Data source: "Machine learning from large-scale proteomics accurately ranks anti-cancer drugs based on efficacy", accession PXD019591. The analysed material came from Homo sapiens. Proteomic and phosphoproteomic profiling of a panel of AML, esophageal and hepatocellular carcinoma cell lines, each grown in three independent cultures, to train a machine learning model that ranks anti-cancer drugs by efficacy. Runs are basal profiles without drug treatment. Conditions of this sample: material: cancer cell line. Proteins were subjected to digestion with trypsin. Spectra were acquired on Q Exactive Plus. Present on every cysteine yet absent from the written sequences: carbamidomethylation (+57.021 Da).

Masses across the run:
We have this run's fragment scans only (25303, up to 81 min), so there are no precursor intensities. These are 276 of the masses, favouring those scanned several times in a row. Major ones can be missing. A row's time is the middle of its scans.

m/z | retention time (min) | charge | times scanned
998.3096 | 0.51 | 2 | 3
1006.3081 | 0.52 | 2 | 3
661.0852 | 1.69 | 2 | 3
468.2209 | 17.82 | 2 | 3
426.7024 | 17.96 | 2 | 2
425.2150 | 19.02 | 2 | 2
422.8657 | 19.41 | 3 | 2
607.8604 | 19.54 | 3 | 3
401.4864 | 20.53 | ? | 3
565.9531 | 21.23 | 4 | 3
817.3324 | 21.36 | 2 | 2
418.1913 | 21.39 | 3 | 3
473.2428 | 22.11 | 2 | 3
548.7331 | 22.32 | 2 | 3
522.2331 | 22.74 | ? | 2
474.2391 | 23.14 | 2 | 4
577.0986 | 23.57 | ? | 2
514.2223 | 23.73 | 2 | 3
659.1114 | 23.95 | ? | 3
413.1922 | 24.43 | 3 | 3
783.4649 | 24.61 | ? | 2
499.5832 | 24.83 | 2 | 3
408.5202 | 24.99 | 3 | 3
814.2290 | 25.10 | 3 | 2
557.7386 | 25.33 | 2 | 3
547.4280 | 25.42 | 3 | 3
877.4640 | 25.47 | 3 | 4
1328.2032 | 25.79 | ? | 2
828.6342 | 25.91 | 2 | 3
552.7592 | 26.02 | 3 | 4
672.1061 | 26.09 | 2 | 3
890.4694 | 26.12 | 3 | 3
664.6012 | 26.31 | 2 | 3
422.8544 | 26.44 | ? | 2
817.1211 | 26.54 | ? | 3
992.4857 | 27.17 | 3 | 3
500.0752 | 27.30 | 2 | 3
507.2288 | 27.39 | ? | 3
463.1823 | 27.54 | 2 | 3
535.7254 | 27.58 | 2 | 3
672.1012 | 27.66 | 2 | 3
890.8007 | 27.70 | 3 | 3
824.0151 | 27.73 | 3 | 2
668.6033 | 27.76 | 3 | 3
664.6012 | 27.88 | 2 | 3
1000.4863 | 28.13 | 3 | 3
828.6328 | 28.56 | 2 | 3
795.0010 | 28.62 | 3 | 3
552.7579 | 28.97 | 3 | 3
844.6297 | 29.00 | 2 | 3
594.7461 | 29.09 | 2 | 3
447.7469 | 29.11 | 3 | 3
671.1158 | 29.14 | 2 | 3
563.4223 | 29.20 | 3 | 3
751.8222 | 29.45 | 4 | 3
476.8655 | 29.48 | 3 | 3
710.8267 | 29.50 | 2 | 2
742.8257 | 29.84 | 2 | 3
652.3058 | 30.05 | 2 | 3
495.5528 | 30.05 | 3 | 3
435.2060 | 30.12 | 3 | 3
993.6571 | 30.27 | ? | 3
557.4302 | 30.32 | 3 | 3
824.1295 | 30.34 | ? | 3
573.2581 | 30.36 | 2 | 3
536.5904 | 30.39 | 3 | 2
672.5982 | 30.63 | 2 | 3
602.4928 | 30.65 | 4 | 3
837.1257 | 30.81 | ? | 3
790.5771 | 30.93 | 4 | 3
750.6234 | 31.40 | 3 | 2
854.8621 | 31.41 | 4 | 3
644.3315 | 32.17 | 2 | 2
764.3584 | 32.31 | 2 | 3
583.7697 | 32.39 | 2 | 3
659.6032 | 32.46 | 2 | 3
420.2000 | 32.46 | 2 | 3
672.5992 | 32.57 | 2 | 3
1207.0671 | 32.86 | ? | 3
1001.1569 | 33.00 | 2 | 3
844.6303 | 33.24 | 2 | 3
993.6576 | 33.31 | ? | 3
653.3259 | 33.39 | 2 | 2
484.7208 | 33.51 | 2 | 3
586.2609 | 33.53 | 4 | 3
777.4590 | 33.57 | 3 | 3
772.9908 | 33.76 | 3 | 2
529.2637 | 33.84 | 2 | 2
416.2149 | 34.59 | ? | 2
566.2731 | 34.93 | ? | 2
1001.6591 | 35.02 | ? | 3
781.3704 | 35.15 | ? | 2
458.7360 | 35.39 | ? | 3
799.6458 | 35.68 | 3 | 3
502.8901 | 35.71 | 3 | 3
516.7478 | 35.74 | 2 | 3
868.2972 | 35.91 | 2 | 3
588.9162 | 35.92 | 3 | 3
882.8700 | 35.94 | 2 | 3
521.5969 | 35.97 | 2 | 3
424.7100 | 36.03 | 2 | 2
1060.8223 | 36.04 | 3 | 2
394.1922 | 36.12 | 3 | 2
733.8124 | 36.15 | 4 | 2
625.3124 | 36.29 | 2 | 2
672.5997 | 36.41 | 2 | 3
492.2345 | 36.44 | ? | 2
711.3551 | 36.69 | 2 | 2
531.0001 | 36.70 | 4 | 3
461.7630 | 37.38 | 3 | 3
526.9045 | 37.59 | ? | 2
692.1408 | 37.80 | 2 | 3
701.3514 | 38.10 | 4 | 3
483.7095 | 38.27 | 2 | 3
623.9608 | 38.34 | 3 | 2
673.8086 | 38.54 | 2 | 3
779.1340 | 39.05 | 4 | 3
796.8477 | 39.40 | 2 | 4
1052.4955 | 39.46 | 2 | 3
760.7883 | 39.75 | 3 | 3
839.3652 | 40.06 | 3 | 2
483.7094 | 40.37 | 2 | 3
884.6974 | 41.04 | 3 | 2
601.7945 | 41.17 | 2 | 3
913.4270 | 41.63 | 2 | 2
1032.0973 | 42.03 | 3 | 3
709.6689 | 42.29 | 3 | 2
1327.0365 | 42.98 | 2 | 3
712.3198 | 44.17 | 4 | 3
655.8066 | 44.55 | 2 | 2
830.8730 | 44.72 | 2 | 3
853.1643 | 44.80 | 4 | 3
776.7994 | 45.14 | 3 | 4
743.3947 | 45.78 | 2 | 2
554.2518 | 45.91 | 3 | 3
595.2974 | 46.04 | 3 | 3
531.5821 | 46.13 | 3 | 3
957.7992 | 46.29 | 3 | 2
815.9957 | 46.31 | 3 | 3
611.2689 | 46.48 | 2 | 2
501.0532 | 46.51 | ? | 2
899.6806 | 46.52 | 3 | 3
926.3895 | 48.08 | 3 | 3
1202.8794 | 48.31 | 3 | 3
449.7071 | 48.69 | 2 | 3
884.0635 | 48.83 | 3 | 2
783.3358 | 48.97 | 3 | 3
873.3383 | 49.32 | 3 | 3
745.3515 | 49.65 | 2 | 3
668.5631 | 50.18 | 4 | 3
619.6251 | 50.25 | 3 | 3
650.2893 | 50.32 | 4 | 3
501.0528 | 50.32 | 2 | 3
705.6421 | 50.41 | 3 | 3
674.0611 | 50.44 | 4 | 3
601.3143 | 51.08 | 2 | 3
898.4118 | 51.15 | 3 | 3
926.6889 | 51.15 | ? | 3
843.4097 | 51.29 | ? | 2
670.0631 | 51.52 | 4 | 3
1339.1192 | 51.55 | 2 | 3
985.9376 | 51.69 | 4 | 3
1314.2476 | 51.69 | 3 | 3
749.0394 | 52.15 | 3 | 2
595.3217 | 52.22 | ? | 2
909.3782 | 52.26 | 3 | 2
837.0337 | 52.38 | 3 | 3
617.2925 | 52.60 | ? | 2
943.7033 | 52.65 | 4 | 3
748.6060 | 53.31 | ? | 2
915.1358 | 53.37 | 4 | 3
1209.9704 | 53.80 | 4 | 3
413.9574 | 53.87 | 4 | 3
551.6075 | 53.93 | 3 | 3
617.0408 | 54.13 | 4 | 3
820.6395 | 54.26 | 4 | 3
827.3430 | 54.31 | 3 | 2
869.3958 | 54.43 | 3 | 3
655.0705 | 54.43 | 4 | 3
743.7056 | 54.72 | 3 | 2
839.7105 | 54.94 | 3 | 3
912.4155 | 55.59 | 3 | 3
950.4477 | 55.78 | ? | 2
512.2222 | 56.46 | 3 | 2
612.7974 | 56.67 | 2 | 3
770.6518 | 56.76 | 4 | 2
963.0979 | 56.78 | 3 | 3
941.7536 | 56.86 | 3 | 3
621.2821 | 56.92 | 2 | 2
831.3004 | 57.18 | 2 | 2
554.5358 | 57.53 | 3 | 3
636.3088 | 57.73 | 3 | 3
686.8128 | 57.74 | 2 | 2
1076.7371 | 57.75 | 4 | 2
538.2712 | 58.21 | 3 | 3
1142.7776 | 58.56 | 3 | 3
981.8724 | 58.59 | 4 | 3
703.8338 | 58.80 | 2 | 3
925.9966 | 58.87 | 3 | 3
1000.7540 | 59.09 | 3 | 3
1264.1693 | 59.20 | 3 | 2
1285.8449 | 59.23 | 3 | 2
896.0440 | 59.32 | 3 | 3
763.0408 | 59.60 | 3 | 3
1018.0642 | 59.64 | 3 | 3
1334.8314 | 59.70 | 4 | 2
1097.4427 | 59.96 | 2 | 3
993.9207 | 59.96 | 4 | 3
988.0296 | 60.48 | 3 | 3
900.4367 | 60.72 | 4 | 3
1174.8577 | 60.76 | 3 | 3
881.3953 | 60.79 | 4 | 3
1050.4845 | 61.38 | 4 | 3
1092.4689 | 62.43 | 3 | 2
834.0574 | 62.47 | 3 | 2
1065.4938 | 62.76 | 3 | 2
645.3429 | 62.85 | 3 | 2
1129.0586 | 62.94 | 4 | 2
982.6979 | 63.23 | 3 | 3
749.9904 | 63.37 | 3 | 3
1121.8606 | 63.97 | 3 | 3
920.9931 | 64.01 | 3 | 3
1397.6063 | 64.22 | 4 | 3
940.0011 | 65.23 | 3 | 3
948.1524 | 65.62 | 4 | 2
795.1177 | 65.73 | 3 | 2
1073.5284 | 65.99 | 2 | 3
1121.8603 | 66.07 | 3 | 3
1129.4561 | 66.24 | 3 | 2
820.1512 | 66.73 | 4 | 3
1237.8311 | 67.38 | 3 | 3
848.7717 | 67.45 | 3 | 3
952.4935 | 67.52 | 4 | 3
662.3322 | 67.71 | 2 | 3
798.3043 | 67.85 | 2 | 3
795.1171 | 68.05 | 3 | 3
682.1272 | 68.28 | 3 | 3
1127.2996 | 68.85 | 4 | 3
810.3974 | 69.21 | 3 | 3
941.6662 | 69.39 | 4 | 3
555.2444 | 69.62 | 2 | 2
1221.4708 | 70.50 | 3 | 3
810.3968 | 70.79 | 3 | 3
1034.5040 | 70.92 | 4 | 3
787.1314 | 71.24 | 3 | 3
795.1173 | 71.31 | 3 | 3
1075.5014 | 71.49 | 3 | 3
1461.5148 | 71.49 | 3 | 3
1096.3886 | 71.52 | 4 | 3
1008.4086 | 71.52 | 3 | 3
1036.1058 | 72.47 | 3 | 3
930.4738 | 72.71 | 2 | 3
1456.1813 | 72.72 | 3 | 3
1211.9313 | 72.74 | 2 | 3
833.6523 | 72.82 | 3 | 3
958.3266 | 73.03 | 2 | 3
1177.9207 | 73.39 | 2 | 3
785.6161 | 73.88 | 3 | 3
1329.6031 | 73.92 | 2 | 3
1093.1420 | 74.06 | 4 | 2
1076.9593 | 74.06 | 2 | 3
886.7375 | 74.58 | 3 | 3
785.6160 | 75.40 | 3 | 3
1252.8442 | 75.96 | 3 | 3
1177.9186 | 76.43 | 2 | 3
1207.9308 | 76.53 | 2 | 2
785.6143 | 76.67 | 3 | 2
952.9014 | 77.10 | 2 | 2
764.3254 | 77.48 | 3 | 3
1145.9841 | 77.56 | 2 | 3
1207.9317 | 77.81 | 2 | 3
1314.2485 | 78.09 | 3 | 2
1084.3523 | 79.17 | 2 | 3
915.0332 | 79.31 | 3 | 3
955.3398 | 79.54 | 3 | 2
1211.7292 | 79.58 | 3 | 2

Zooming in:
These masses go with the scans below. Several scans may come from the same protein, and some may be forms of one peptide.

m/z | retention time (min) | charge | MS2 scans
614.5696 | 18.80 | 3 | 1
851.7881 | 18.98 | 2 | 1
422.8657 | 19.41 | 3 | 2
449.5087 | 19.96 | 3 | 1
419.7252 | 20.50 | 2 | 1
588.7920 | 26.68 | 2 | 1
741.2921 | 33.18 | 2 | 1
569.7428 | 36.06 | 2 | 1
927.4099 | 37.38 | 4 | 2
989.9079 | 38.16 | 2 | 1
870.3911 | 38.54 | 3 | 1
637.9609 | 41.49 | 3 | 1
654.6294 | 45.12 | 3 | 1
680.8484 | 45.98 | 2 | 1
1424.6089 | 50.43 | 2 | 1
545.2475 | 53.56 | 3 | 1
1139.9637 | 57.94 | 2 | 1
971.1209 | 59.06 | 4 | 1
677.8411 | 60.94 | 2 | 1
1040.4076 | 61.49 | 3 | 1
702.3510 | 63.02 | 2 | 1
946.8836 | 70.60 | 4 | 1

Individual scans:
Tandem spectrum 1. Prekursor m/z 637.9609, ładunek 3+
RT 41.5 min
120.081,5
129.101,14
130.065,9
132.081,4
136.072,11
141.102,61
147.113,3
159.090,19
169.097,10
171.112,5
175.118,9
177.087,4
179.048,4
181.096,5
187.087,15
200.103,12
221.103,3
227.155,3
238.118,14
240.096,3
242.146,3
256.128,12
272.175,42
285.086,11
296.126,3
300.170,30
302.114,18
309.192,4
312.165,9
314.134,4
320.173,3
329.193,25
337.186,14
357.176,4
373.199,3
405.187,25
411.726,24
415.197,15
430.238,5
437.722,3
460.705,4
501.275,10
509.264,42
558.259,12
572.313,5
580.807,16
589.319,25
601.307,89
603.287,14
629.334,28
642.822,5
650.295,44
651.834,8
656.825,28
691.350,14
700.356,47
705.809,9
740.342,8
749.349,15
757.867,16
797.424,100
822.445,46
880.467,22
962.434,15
Peptide: IWDPTPSHT[+79.9663]PAGAATPGR
Estimated confidence: 99%
Close rivals: nothing close
Source protein: Splicing factor 3B subunit 1 (SF3B1, O75533)
Annotated peaks:
141.102 int. PA-CO
159.090 Imm-W
169.097 int. PA
175.118 y1
200.103 int. AGA
238.118 int. TPG-H2O
256.128 int. TPG
272.175 a2
296.126 int. DPT-H2O
300.170 b2
302.114 int. WD
312.165 y3-NH3
314.134 int. DPT
329.193 y3
415.197 b3
430.238 y4
501.275 y5
509.264 y11-H3PO4 2+
558.259 y11 2+
572.313 y6
601.307 y13-H3PO4 2+
629.334 y7
650.295 y13 2+
651.834 y14-H3PO4 2+
700.356 y15-H3PO4 2+
740.342 y15-H2O 2+
749.349 y15 2+
757.867 y16-H3PO4 2+
797.424 y9
880.467 y10-H3PO4

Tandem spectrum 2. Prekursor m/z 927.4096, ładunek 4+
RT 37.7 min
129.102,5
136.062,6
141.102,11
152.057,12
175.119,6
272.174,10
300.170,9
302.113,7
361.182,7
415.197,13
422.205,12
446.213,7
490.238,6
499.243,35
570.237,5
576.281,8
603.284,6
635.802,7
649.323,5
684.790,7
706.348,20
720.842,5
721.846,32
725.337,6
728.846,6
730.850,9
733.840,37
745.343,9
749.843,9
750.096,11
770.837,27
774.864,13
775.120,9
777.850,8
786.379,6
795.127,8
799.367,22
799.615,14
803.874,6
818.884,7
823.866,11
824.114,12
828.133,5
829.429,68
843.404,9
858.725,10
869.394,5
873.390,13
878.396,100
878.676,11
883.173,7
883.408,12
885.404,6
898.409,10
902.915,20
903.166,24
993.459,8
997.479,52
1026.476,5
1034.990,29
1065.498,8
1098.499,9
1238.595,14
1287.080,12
Peptide: IWDPTPSHTPAGAATPGRGDT[+79.9663]PGHAT[+79.9663]PGHGGATSSAR
Estimated confidence: 35%
Close rivals: IWDPTPSHT[+79.9663]PAGAATPGRGDTPGHAT[+79.9663]PGHGGATSSAR - 20%; IWDPT[+79.9663]PSHTPAGAATPGRGDTPGHAT[+79.9663]PGHGGATSSAR - 15%; IWDPTPSHTPAGAAT[+79.9663]PGRGDTPGHAT[+79.9663]PGHGGATSSAR - 10%
The peaks do not settle the modification site.
Source protein: Splicing factor 3B subunit 1 (SF3B1, O75533), if the peptide is right
Annotated peaks for the first candidate:
175.119 y1
272.174 a2
300.170 b2
415.197 b3
422.205 y9 2+
490.238 y11-H2O 2+
499.243 y11 2+
576.281 y13-H3PO4 2+
649.323 y7
684.790 y14-H2O 2+
706.348 y8
721.846 y16-H3PO4 2+
770.837 y16 2+
823.866 y34 4+
824.114 y34 4+ M+1
843.404 y9
883.408 y10-NH3
902.915 precursor-H3PO4 4+
903.166 precursor-H3PO4 4+ M+1
997.479 y11
1034.990 b21-H3PO4 2+

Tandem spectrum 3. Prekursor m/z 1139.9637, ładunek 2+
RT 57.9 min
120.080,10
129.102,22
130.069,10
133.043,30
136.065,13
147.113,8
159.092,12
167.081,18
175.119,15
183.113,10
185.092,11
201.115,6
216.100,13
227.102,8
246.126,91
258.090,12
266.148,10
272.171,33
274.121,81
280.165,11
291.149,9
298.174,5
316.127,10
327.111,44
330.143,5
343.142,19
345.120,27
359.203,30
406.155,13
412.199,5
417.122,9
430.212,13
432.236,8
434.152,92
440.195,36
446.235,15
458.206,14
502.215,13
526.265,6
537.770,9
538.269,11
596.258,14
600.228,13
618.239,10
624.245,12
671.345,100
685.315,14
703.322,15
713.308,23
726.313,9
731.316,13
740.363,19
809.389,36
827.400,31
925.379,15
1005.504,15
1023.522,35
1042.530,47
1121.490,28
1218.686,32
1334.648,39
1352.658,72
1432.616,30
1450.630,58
Peptide: CICPSLPYS[+79.9663]PVSS[+79.9663]PQSSPR
Estimated confidence: 95%
Close rivals: nothing close
Source protein: Calcium/calmodulin-dependent protein kinase kinase 2 (CAMKK2, Q96RR4)
Annotated peaks:
133.043 a1
167.081 int. PS-H2O
175.119 y1
185.092 int. PS
246.126 a2
258.090 int. CP
272.171 y2
274.121 b2
280.165 int. PSL-H2O
298.174 int. PSL
327.111 int. CPS-H2O
345.120 int. CPS
359.203 y3
406.155 a3
434.152 b3
446.235 y4
458.206 int. ICPS
600.228 b5-H2O
618.239 b5
624.245 int. PYS[+79.9663]PV
671.345 y6
703.322 a6
713.308 b6-H2O
731.316 b6
740.363 y7-H3PO4
827.400 y8-H3PO4
925.379 y8
1023.522 y10-H3PO4
1121.490 y10
1450.630 y13-H3PO4

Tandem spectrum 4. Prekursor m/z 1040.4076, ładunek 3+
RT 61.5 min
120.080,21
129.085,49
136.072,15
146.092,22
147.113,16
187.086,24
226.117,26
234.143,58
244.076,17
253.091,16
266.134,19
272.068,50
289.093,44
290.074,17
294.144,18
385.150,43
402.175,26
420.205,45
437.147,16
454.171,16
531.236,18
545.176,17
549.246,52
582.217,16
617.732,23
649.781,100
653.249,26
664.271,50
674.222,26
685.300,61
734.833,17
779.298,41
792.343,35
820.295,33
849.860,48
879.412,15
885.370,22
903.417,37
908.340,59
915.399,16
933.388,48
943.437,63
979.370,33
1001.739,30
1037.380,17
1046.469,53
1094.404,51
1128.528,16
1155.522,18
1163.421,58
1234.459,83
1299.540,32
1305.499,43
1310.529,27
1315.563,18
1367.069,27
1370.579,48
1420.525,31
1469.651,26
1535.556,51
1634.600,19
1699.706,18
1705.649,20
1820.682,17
Peptide: unassigned

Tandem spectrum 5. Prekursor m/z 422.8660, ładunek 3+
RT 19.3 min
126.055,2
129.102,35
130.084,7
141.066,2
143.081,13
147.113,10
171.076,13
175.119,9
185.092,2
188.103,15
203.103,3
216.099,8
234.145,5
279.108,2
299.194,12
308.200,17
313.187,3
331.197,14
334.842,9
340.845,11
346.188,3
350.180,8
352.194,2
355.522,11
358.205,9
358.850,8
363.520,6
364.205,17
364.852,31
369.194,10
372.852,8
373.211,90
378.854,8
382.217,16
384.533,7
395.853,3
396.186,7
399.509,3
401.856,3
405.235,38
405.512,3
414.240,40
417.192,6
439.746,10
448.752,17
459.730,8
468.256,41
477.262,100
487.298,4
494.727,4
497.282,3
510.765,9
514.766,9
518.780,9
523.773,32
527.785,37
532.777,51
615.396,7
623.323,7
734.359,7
Peptide: NTGS[+79.9663]PDRKPSK
Estimated confidence: 99%
Close rivals: nothing close
Source protein: Tyrosine-protein kinase BAZ1B (BAZ1B, Q9UIG0)
Annotated peaks:
129.102 y1-H2O
130.084 y1-NH3
147.113 y1
188.103 a2
216.099 b2
234.145 y2
299.194 y5-H2O 2+
308.200 y5 2+
313.187 y3-H2O
331.197 y3
405.235 y7-H2O 2+
414.240 y7 2+
417.192 precursor-NH3 3+
448.752 y8-H3PO4 2+
477.262 y9-H3PO4 2+
497.282 int. PDRK
527.785 y10-H3PO4 2+
615.396 y5

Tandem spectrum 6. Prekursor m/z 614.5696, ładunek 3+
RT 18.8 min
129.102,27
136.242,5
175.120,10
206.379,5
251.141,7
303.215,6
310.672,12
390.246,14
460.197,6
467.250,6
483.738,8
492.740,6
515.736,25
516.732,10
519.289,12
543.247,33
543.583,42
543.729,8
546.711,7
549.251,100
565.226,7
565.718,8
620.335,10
Peptide: KAQTNDS[+79.9663]DS[+79.9663]DTESKR
Estimated confidence: 45%
Close rivals: KAQT[+79.9663]NDS[+79.9663]DSDTESKR - 25%; KAQT[+79.9663]NDSDS[+79.9663]DTESKR - 15%
The peaks do not settle the modification site.
Source protein: Chromodomain-helicase-DNA-binding protein 2 (CHD2, O14647)
Annotated peaks for the first candidate:
175.120 y1
251.141 y4-H2O 2+
303.215 y2
310.672 y5 2+
390.246 y3
519.289 y4
620.335 y5

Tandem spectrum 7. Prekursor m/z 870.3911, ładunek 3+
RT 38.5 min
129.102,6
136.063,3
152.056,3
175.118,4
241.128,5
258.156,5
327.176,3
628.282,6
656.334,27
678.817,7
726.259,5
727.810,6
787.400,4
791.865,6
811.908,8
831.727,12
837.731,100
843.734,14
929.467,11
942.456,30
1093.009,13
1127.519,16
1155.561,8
Peptide: TRS[+79.9663]WDSSSPVDRPEPEAASPTTR
Estimated confidence: 90%
Close rivals: nothing close
Source protein: Zinc finger C3HC-type protein 1 (ZC3HC1, Q86WB0)
Annotated peaks:
175.118 y1
241.128 b2-NH3
258.156 b2
327.176 b3-H3PO4
628.282 b5-H3PO4
656.334 y12 2+
678.817 b12-H3PO4 2+
726.259 b5
727.810 b12 2+
791.865 b14-H3PO4 2+
811.908 y15 2+
837.731 precursor-H3PO4 3+
929.467 y9
942.456 y18 2+
1093.009 y20 2+
1127.519 y21-H3PO4 2+
1155.561 y11

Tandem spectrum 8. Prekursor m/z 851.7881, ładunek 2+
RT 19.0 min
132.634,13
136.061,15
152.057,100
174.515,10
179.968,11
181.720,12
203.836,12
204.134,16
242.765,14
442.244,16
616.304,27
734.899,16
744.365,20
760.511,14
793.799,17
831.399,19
Peptide: DDDS[+79.9663]DDESQSSHTGK
Estimated confidence: 85%
Close rivals: nothing close
Source protein: E3 UFM1-protein ligase 1 (UFL1, O94874)
Annotated peaks:
204.134 y2
442.244 y4
616.304 y6
744.365 y7
831.399 y8

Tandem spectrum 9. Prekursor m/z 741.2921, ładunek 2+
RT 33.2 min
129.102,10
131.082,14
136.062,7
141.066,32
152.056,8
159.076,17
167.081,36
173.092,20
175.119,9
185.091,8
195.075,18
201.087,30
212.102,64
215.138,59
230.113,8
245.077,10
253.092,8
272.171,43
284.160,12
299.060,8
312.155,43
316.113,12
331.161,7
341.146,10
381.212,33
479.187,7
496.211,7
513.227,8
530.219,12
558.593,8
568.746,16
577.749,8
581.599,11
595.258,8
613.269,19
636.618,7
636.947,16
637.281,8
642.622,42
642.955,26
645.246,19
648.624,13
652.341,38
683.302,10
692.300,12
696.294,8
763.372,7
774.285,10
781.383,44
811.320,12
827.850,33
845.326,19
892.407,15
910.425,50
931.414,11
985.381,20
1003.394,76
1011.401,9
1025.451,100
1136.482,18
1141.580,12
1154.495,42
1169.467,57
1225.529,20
Peptide: GTAEDEERDPS[+79.9663]PV
Estimated confidence: 99%
Close rivals: nothing close
Source protein: GPALPP motifs-containing protein 1 (GPALPP1, Q8IXQ4)
Annotated peaks:
131.082 a2
141.066 b2-H2O
159.076 b2
173.092 int. TA
201.087 int. AE
212.102 b3-H2O
215.138 y2
230.113 b3
245.077 int. ED
284.160 y3-H3PO4
316.113 int. AED
341.146 b4-H2O
381.212 y4-H3PO4
479.187 y4
513.227 y9-H3PO4 2+
530.219 int. DEER
577.749 y10-H3PO4 2+
613.269 y11-H3PO4 2+
652.341 y6-H3PO4
692.300 precursor-H3PO4 2+
781.383 y7-H3PO4
910.425 y8-H3PO4
985.381 b9-H2O
1003.394 b9
1025.451 y9-H3PO4
1154.495 y10-H3PO4
1169.467 b11-H3PO4
1225.529 y11-H3PO4

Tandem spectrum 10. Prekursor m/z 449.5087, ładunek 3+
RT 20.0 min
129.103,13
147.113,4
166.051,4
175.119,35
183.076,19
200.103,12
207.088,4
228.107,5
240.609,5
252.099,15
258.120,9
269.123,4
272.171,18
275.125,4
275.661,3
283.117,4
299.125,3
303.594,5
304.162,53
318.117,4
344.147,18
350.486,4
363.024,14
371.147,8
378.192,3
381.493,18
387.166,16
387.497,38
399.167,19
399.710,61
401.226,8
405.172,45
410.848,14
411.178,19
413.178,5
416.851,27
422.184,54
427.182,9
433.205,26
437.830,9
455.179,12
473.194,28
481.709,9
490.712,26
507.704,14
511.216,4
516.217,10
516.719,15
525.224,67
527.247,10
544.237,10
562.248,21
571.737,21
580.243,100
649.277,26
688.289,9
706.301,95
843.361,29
Peptide: AQS[+79.9663]HHGSEEER
Estimated confidence: 99%
Close rivals: nothing close
Source protein: PX domain-containing protein kinase-like protein (PXK, Q7Z7A4)
Annotated peaks:
175.119 y1
183.076 b2-NH3
200.103 b2
269.123 b3-H3PO4
275.125 int. HH
304.162 y2
413.178 y7-H2O 2+
416.851 precursor-H3PO4 3+
422.184 y7 2+
433.205 y3
473.194 b9-H3PO4 2+
481.709 y8-H2O 2+
490.712 y8 2+
525.224 y9-H3PO4 2+
544.237 y4-H2O
562.248 y4
649.277 y5
688.289 y6-H2O
706.301 y6
843.361 y7

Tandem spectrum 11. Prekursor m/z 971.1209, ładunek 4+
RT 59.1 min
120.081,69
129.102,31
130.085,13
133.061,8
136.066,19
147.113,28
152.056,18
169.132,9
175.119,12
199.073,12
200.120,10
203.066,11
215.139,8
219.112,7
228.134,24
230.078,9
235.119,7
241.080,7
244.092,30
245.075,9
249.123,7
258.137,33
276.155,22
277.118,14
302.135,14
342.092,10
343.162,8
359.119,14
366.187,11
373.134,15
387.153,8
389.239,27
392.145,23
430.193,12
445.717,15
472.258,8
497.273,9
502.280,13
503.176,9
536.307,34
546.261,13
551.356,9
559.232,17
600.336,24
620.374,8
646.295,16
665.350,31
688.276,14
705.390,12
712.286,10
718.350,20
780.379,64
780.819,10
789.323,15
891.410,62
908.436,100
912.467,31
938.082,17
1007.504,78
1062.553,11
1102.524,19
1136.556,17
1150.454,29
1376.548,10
Peptide: SDVQEESEGS[+79.9663]DTDDNKDS[+79.9663]AAFEDNEVQDEFLEK
Estimated confidence: 25%
Close rivals: SDVQEES[+79.9663]EGS[+79.9663]DTDDNKDSAAFEDNEVQDEFLEK - 15%; SDVQEES[+79.9663]EGSDTDDNKDS[+79.9663]AAFEDNEVQDEFLEK - 15%; SDVQEESEGS[+79.9663]DT[+79.9663]DDNKDSAAFEDNEVQDEFLEK - 15%
The peaks do not settle the modification site.
Source protein: Tyrosine-protein kinase BAZ1B (BAZ1B, Q9UIG0), if the peptide is right
Annotated peaks for the first candidate:
120.081 Imm-F
129.102 y1-H2O
130.085 y1-NH3
147.113 y1
203.066 b2
219.112 int. AF
228.134 int. VQ
230.078 int. DN
244.092 int. NE
245.075 int. ED
249.123 int. FE-CO
276.155 y2
277.118 int. FE
302.135 b3
343.162 int. DVQ
359.119 int. EDN
373.134 int. QDE
387.153 int. QEE
389.239 y3
392.145 int. FED
430.193 b4
445.717 y7-H2O 2+
536.307 y4
559.232 b5
665.350 y5
688.276 b6
780.379 y6
891.410 y7-NH3
908.436 y7
1007.504 y8
1136.556 y9

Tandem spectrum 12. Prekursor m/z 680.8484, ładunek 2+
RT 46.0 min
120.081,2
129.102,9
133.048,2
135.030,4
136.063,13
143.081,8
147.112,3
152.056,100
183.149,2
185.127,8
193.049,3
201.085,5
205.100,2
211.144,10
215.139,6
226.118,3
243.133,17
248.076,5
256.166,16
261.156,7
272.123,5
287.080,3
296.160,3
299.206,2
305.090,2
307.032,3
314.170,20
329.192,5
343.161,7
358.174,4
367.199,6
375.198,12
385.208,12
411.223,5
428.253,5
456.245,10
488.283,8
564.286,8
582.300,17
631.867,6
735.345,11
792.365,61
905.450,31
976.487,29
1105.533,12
Peptide: AALEALGSCLNNK
Estimated confidence: 99%
Close rivals: nothing close
Source protein: Serine hydroxymethyltransferase, mitochondrial (SHMT2, P34897)
Annotated peaks:
129.102 y1-H2O
143.081 b2
147.112 y1
185.127 int. AL
201.085 int. EA
215.139 int. LE-CO
243.133 int. LE
256.166 b3
261.156 y2
287.080 int. GSC-H2O
296.160 int. ALE-H2O
305.090 int. GSC
314.170 int. ALE
358.174 y3-NH3
367.199 b4-H2O
375.198 y3
385.208 b4
428.253 a5
456.245 b5
488.283 y4
735.345 y6
792.365 y7
905.450 y8
976.487 y9
1105.533 y10

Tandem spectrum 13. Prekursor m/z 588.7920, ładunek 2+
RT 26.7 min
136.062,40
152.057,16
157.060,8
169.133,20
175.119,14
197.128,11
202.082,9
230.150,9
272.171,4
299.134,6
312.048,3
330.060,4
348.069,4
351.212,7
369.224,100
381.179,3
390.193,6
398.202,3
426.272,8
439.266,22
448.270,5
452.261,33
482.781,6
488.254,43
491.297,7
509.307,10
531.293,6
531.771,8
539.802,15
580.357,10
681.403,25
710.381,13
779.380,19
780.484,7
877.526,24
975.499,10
Peptide: NSPVTKT[+79.9663]PPR
Estimated confidence: 99%
Close rivals: nothing close
Source protein: Eukaryotic translation initiation factor 4E-binding protein 1 (EIF4EBP1, Q13541)
Annotated peaks:
169.133 int. PV-CO
175.119 y1
197.128 int. PV
202.082 b2
230.150 int. TK
272.171 y2
299.134 b3
351.212 y3-H2O
369.224 y3
381.179 b4-NH3
390.193 y6 2+
398.202 b4
426.272 int. PVTK
439.266 y8-H3PO4 2+
452.261 y4-H3PO4
482.781 y9-H3PO4 2+
488.254 y8 2+
531.771 y9 2+
539.802 precursor-H3PO4 2+
580.357 y5-H3PO4
681.403 y6-H3PO4
710.381 b7-H3PO4
779.380 y6
877.526 y8-H3PO4
975.499 y8

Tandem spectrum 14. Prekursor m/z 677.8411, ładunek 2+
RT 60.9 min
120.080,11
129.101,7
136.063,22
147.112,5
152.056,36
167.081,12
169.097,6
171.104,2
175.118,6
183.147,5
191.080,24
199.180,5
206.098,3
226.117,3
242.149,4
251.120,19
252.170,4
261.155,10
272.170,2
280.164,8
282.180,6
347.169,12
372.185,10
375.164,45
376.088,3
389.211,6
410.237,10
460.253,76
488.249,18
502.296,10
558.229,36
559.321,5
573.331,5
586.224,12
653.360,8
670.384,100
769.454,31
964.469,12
Peptide: [-17.0265]-QPS[+79.9663]PIVPALQNK
Estimated confidence: 99%
Close rivals: nothing close
Source protein: Centrosome and spindle pole-associated protein 1 (CSPP1, Q1MSJ5)
Annotated peaks:
129.101 y1-H2O
147.112 y1
169.097 int. PA
191.080 b2-H2O
242.149 int. LQ
261.155 y2
282.180 int. PAL
372.185 y3-NH3
375.164 b4-H3PO4
376.088 b3
389.211 y3
410.237 int. PALQ
488.249 b5-H3PO4
502.296 y4
558.229 a5
573.331 y5
586.224 b5
653.360 y6-NH3
670.384 y6
769.454 y7

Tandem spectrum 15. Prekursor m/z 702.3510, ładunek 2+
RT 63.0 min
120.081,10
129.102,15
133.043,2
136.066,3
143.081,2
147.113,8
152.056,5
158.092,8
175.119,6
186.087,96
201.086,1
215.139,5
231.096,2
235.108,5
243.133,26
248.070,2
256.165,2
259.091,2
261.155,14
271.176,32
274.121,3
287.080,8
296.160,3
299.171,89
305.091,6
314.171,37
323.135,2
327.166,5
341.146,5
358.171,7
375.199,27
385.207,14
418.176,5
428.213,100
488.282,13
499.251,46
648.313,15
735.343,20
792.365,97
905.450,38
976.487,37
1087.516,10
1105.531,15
Relative to scan 12, the neutral mass is about 43.01 Da heavier. The peaks in common include scan 12's y2, y3, y4, y6, y7, y8, y9 and y10. Moved by the same mass: that scan's b2 to 186.087, b3 to 299.171, b4 to 428.213, b5 to 499.251.
Peptide: [+43.0058]-AALEALGSCLNNK
Estimated confidence: 90%
Close rivals: nothing close
Source protein: Serine hydroxymethyltransferase, mitochondrial (SHMT2, P34897)
Annotated peaks:
129.102 y1-H2O
133.043 Imm-C(cam)
147.113 y1
158.092 a2
186.087 b2
201.086 int. EA
215.139 int. LE-CO
243.133 int. LE
248.070 int. SC
261.155 y2
271.176 a3
274.121 int. CL
287.080 int. GSC-H2O
296.160 int. ALE-H2O
299.171 b3
305.091 int. GSC
314.171 int. ALE
358.171 y3-NH3
375.199 y3
385.207 int. ALEA
418.176 int. LGSC
428.213 b4
488.282 y4
499.251 b5
648.313 y5
735.343 y6
792.365 y7
905.450 y8
976.487 y9
1087.516 y10-H2O
1105.531 y10

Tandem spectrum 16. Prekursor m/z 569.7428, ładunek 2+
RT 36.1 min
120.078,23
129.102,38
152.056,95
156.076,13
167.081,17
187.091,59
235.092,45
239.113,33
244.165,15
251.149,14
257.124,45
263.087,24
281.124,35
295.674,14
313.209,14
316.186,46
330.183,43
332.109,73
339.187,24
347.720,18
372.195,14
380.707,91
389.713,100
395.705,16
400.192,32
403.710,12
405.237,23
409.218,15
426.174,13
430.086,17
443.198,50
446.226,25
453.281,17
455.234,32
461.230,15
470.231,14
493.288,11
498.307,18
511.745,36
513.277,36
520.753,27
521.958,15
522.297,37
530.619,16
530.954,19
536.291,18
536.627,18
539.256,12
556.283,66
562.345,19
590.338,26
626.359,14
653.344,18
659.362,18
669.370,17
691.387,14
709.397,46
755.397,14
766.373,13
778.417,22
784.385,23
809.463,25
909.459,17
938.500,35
Peptide: MMS[+79.9663]PNKLHT
Estimated confidence: 99%
Close rivals: nothing close
Source protein: Tyrosine-protein kinase BAZ1B (BAZ1B, Q9UIG0)
Annotated peaks:
235.092 a2
239.113 y2-H2O
257.124 y2
263.087 b2
332.109 b3-H3PO4
389.713 y7-H3PO4 2+
430.086 b3
453.281 int. PNKL
455.234 y8-H3PO4 2+
493.288 int. NKLH
498.307 y4
520.753 precursor-H3PO4 2+
590.338 int. PNKLH
691.387 y6-H2O
709.397 y6
778.417 y7-H3PO4
784.385 b7-H3PO4
909.459 y8-H3PO4

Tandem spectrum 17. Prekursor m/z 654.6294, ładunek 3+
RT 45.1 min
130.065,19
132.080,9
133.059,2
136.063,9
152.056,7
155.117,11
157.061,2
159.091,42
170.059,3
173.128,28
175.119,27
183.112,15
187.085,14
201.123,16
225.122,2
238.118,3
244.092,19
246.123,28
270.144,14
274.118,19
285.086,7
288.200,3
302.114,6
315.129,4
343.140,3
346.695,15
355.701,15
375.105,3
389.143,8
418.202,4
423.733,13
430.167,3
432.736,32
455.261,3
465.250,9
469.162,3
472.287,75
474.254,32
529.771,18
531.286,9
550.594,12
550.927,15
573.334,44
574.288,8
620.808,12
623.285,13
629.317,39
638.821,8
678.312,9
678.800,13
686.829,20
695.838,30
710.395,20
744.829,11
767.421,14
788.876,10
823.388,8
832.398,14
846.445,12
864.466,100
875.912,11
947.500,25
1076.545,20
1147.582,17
Peptide: LSSWDQAET[+79.9663]PGHTPSLR
Estimated confidence: 99%
Close rivals: nothing close
Source protein: Splicing factor 3B subunit 1 (SF3B1, O75533)
Annotated peaks:
159.091 Imm-W
173.128 a2
175.119 y1
183.112 b2-H2O
201.123 b2
244.092 int. DQ
246.123 int. SW-CO
270.144 b3-H2O
274.118 int. SW
288.200 y2
302.114 int. WD
315.129 int. DQA
346.695 y6-H2O 2+
355.701 y6 2+
389.143 int. SWD
423.733 y8-H2O 2+
432.736 y8 2+
455.261 y4-NH3
472.287 y4
474.254 y9-H3PO4 2+
573.334 y5
623.285 y11 2+
678.312 y12-H2O 2+
678.800 y12-NH3 2+
695.838 y13-H3PO4 2+
710.395 y6
744.829 y13 2+
767.421 y7
788.876 y14-H3PO4 2+
832.398 y15-H3PO4 2+
864.466 y8
875.912 y16-H3PO4 2+
947.500 y9-H3PO4
1076.545 y10-H3PO4
1147.582 y11-H3PO4

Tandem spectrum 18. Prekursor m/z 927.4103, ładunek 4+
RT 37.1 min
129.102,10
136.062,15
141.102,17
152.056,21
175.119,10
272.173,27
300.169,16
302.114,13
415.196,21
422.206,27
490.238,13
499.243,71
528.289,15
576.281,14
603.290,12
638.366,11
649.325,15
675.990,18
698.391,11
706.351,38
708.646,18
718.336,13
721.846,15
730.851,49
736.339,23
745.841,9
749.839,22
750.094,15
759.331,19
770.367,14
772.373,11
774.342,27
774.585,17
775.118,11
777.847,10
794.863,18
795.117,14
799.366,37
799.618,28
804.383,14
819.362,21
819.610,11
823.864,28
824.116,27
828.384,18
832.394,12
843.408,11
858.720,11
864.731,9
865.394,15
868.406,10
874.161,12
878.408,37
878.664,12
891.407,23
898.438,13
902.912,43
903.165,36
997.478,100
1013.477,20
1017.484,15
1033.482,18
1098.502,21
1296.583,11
Peptide: IWDPT[+79.9663]PSHTPAGAATPGRGDTPGHAT[+79.9663]PGHGGATSSAR
Estimated confidence: 25%
Close rivals: IWDPTPSHT[+79.9663]PAGAATPGRGDTPGHAT[+79.9663]PGHGGATSSAR - 15%; IWDPTPS[+79.9663]HTPAGAATPGRGDTPGHAT[+79.9663]PGHGGATSSAR - 15%; IWDPT[+79.9663]PSHTPAGAATPGRGDT[+79.9663]PGHATPGHGGATSSAR - 10%
The peaks do not settle the modification site.
Source protein: Splicing factor 3B subunit 1 (SF3B1, O75533), if the peptide is right
Annotated peaks for the first candidate:
175.119 y1
272.173 a2
300.169 b2
302.114 int. WD
415.196 b3
422.206 y9 2+
490.238 y11-H2O 2+
499.243 y11 2+
576.281 y13-H3PO4 2+
649.325 y7
706.351 y8
708.646 y22 3+
721.846 y16-H3PO4 2+
772.373 y17-H3PO4 2+
774.342 b23 3+
823.864 y34 4+
824.116 y34 4+ M+1
843.408 y9
864.731 y28 3+
898.438 b18-H3PO4 2+
902.912 precursor-H3PO4 4+
903.165 precursor-H3PO4 4+ M+1
997.478 y11
1013.477 y22-H3PO4 2+
1017.484 b9-H3PO4
1296.583 y28 2+

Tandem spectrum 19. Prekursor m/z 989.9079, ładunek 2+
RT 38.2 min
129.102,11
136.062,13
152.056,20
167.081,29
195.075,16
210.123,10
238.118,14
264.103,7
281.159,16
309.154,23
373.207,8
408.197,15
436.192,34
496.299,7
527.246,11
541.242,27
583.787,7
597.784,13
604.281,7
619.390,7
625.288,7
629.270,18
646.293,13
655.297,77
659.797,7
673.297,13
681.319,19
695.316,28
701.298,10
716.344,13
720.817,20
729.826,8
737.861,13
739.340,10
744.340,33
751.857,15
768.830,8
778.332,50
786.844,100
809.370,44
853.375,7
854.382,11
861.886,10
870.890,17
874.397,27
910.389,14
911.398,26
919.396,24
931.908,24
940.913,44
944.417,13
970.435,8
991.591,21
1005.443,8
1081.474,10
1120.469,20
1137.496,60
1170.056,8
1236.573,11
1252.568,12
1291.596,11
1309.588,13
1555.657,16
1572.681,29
Peptide: AS[+79.9663]PAPGSGHPEGPGAHLDMN
Estimated confidence: 99%
Close rivals: nothing close
Source protein: Mitochondrial import receptor subunit TOM70 (TOMM70, O94826)
Annotated peaks:
238.118 b3-H3PO4
264.103 y2
309.154 b4-H3PO4
436.192 int. PGSGH
629.270 y5
695.316 b16-H3PO4 2+
701.298 y14-NH3 2+
744.340 b9-H3PO4
751.857 b17-H3PO4 2+
778.332 y16-NH3 2+
786.844 y16 2+
809.370 b18-H3PO4 2+
854.382 y8
861.886 y18-H2O 2+
870.890 y18 2+
911.398 y9
940.913 precursor-H3PO4 2+
970.435 b11-H3PO4
1120.469 y11-NH3
1137.496 y11
1252.568 b15-H3PO4
1555.657 y16-NH3
1572.681 y16

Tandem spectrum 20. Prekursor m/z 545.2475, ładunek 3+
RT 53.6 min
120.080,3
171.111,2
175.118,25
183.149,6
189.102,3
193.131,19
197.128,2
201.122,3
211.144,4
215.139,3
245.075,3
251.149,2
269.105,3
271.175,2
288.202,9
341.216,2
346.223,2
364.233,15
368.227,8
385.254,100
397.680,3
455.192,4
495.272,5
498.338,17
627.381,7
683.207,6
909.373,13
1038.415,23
Peptide: LLHMDS[+79.9663]DDEIPIR
Estimated confidence: 99%
Close rivals: nothing close
Source protein: Centrosome and spindle pole-associated protein 1 (CSPP1, Q1MSJ5)
Annotated peaks:
175.118 y1
183.149 int. IP-CO
193.131 y3 2+
211.144 int. IP
245.075 int. DE
251.149 int. LH
269.105 int. HM
271.175 y2-NH3
288.202 y2
346.223 b3-H2O
364.233 b3
368.227 y3-NH3
385.254 y3
397.680 b7-H3PO4 2+
455.192 b8-H3PO4 2+
495.272 b4
498.338 y4
627.381 y5
909.373 b8-H3PO4
1038.415 b9-H3PO4

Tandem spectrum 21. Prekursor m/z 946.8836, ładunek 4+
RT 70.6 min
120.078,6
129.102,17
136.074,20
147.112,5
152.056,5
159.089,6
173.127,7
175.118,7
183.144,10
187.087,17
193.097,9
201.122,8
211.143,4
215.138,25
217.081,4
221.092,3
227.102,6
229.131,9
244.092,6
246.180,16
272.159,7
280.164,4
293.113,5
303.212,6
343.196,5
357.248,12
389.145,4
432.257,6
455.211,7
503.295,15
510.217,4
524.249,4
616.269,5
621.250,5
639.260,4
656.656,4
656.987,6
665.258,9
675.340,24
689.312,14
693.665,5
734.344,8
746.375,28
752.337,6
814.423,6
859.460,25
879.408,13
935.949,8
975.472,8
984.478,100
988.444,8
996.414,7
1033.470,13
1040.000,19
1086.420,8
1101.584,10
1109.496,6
Peptide: LDDAHS[+79.9663]LGS[+79.9663]GAGEGYEPIS[+79.9663]DDELDEILAGDAEKR
Estimated confidence: 75%
Close rivals: nothing close
Source protein: Zinc finger CCCH domain-containing protein 13 (ZC3H13, Q5T200), if the peptide is right
Annotated peaks:
136.074 Imm-Y
175.118 y1
193.097 int. GY-CO
201.122 a2
211.143 int. PI
221.092 int. GY
227.102 int. EP
244.092 int. GEG
293.113 int. YE
303.212 y2
432.257 y3
503.295 y4
665.258 b14-H3PO4 2+
675.340 y6
689.312 y18 3+
734.344 b7-H3PO4
746.375 y7
859.460 y8
879.408 y16-H3PO4 2+
935.949 y17-H3PO4 2+
984.478 y18-H3PO4 2+
1033.470 y18 2+
1086.420 b11-H3PO4
1101.584 y10

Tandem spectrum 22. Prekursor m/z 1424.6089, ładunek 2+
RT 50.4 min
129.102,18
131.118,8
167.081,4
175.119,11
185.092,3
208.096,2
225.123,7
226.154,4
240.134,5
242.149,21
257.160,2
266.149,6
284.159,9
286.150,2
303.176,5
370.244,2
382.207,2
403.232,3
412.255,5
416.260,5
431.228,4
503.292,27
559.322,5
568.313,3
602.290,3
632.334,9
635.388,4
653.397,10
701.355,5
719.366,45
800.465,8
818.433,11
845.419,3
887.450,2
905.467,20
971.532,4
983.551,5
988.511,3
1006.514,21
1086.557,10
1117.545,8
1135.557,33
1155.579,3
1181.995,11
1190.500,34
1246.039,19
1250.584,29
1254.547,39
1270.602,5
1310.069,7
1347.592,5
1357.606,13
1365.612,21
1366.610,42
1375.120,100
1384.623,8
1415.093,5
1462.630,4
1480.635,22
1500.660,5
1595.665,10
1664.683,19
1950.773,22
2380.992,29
Peptide: LQKPSVFGNDS[+79.9663]DDDDETSVSESLQR
Estimated confidence: 99%
Close rivals: nothing close
Source protein: Nuclear speckle splicing regulatory protein 1 (NSRP1, Q9H0G5)
Annotated peaks:
167.081 int. PS-H2O
175.119 y1
185.092 int. PS
225.123 b2-NH3
226.154 int. KP
242.149 b2
257.160 int. QK
266.149 int. PSV-H2O
284.159 int. PSV
286.150 y2-NH3
303.176 y2
370.244 b3
412.255 int. KPSV
416.260 y3
431.228 int. PSVF
503.292 y4
602.290 int. PSVFGN
632.334 y5
635.388 b6-H2O
653.397 b6
701.355 y6-H2O
719.366 y6
800.465 b7
818.433 y7
887.450 y8-H2O
905.467 y8
971.532 b9
988.511 y9-H2O
1006.514 y9
1086.557 b10
1117.545 y10-H2O
1135.557 y10
1155.579 b11-H3PO4
1250.584 y11
1270.602 b12-H3PO4
1347.592 y12-H2O
1365.612 y12
1462.630 y13-H2O
1480.635 y13
1500.660 b14-H3PO4
1595.665 y14
1664.683 y15-H3PO4
1950.773 y18-H3PO4
2380.992 y22-H3PO4

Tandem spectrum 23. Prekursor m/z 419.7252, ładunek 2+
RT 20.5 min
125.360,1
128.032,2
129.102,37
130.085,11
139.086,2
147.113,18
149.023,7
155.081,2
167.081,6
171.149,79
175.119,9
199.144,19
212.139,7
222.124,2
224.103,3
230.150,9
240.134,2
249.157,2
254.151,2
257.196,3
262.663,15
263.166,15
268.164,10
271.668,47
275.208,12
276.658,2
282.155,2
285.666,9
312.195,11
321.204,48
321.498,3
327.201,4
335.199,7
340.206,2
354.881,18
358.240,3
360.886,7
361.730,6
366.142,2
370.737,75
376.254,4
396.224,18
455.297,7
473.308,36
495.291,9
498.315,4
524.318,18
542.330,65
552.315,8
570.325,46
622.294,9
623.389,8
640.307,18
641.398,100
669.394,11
Peptide: VVS[+79.9663]PTKK
Estimated confidence: 99%
Close rivals: nothing close
Source protein: Nucleolin (NCL, P19338)
Annotated peaks:
129.102 y1-H2O
130.085 y1-NH3
147.113 y1
171.149 a2
199.144 b2
212.139 int. TK-H2O
230.150 int. TK
257.196 y2-H2O
268.164 b3-H3PO4
271.668 y5-H3PO4 2+
275.208 y2
321.204 y6-H3PO4 2+
327.201 int. PTK
358.240 y3-H2O
366.142 b3
370.737 precursor-H3PO4 2+
376.254 y3
455.297 y4-H2O
473.308 y4
542.330 y5-H3PO4
622.294 y5-H2O
640.307 y5
641.398 y6-H3PO4

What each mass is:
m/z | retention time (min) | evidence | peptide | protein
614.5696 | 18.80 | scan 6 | KAQTNDS[+79.9663]DS[+79.9663]DTESKR (site uncertain) | CHD2
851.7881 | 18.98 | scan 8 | DDDS[+79.9663]DDESQSSHTGK | UFL1
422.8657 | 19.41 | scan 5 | NTGS[+79.9663]PDRKPSK | BAZ1B
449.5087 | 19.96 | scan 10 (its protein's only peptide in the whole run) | AQS[+79.9663]HHGSEEER | PXK (rests on one peptide)
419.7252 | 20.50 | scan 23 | VVS[+79.9663]PTKK | NCL
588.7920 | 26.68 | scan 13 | NSPVTKT[+79.9663]PPR | EIF4EBP1
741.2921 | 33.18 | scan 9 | GTAEDEERDPS[+79.9663]PV | GPALPP1
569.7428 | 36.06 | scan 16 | MMS[+79.9663]PNKLHT | BAZ1B
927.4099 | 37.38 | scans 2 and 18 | IWDPTPSHTPAGAATPGRGDT[+79.9663]PGHAT[+79.9663]PGHGGATSSAR (only a guess) | SF3B1, if the peptide is right
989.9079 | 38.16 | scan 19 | AS[+79.9663]PAPGSGHPEGPGAHLDMN | TOMM70
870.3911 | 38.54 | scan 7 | TRS[+79.9663]WDSSSPVDRPEPEAASPTTR | ZC3HC1
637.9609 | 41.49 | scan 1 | IWDPTPSHT[+79.9663]PAGAATPGR | SF3B1
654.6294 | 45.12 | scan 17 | LSSWDQAET[+79.9663]PGHTPSLR | SF3B1
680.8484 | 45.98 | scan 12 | AALEALGSCLNNK | SHMT2
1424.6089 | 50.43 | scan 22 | LQKPSVFGNDS[+79.9663]DDDDETSVSESLQR | NSRP1
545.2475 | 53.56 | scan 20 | LLHMDS[+79.9663]DDEIPIR | CSPP1
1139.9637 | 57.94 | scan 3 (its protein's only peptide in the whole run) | CICPSLPYS[+79.9663]PVSS[+79.9663]PQSSPR | CAMKK2 (rests on one peptide)
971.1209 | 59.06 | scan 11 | SDVQEESEGS[+79.9663]DTDDNKDS[+79.9663]AAFEDNEVQDEFLEK (only a guess) | BAZ1B, if the peptide is right
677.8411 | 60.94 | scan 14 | [-17.0265]-QPS[+79.9663]PIVPALQNK | CSPP1
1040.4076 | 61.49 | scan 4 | unassigned | -
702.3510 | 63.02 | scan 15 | [+43.0058]-AALEALGSCLNNK | SHMT2
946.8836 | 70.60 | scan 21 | LDDAHS[+79.9663]LGS[+79.9663]GAGEGYEPIS[+79.9663]DDELDEILAGDAEKR (uncertain) | ZC3H13, if the peptide is right

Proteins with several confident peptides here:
- Scans 1 and 17: 2 peptides of Splicing factor 3B subunit 1 (SF3B1, O75533). These scans cover residues 215-231 and 253-270 of its 1304 residues. Scans 2 and 18 may belong here too.
- Scans 5 and 16: 2 peptides of Tyrosine-protein kinase BAZ1B (BAZ1B, Q9UIG0). These scans cover residues 309-319 and 372-380 of its 1483 residues. Scan 11 may belong here too.
- Scans 14 and 20: 2 peptides of Centrosome and spindle pole-associated protein 1 (CSPP1, Q1MSJ5). These scans cover residues 880-891 and 961-973 of its 1256 residues.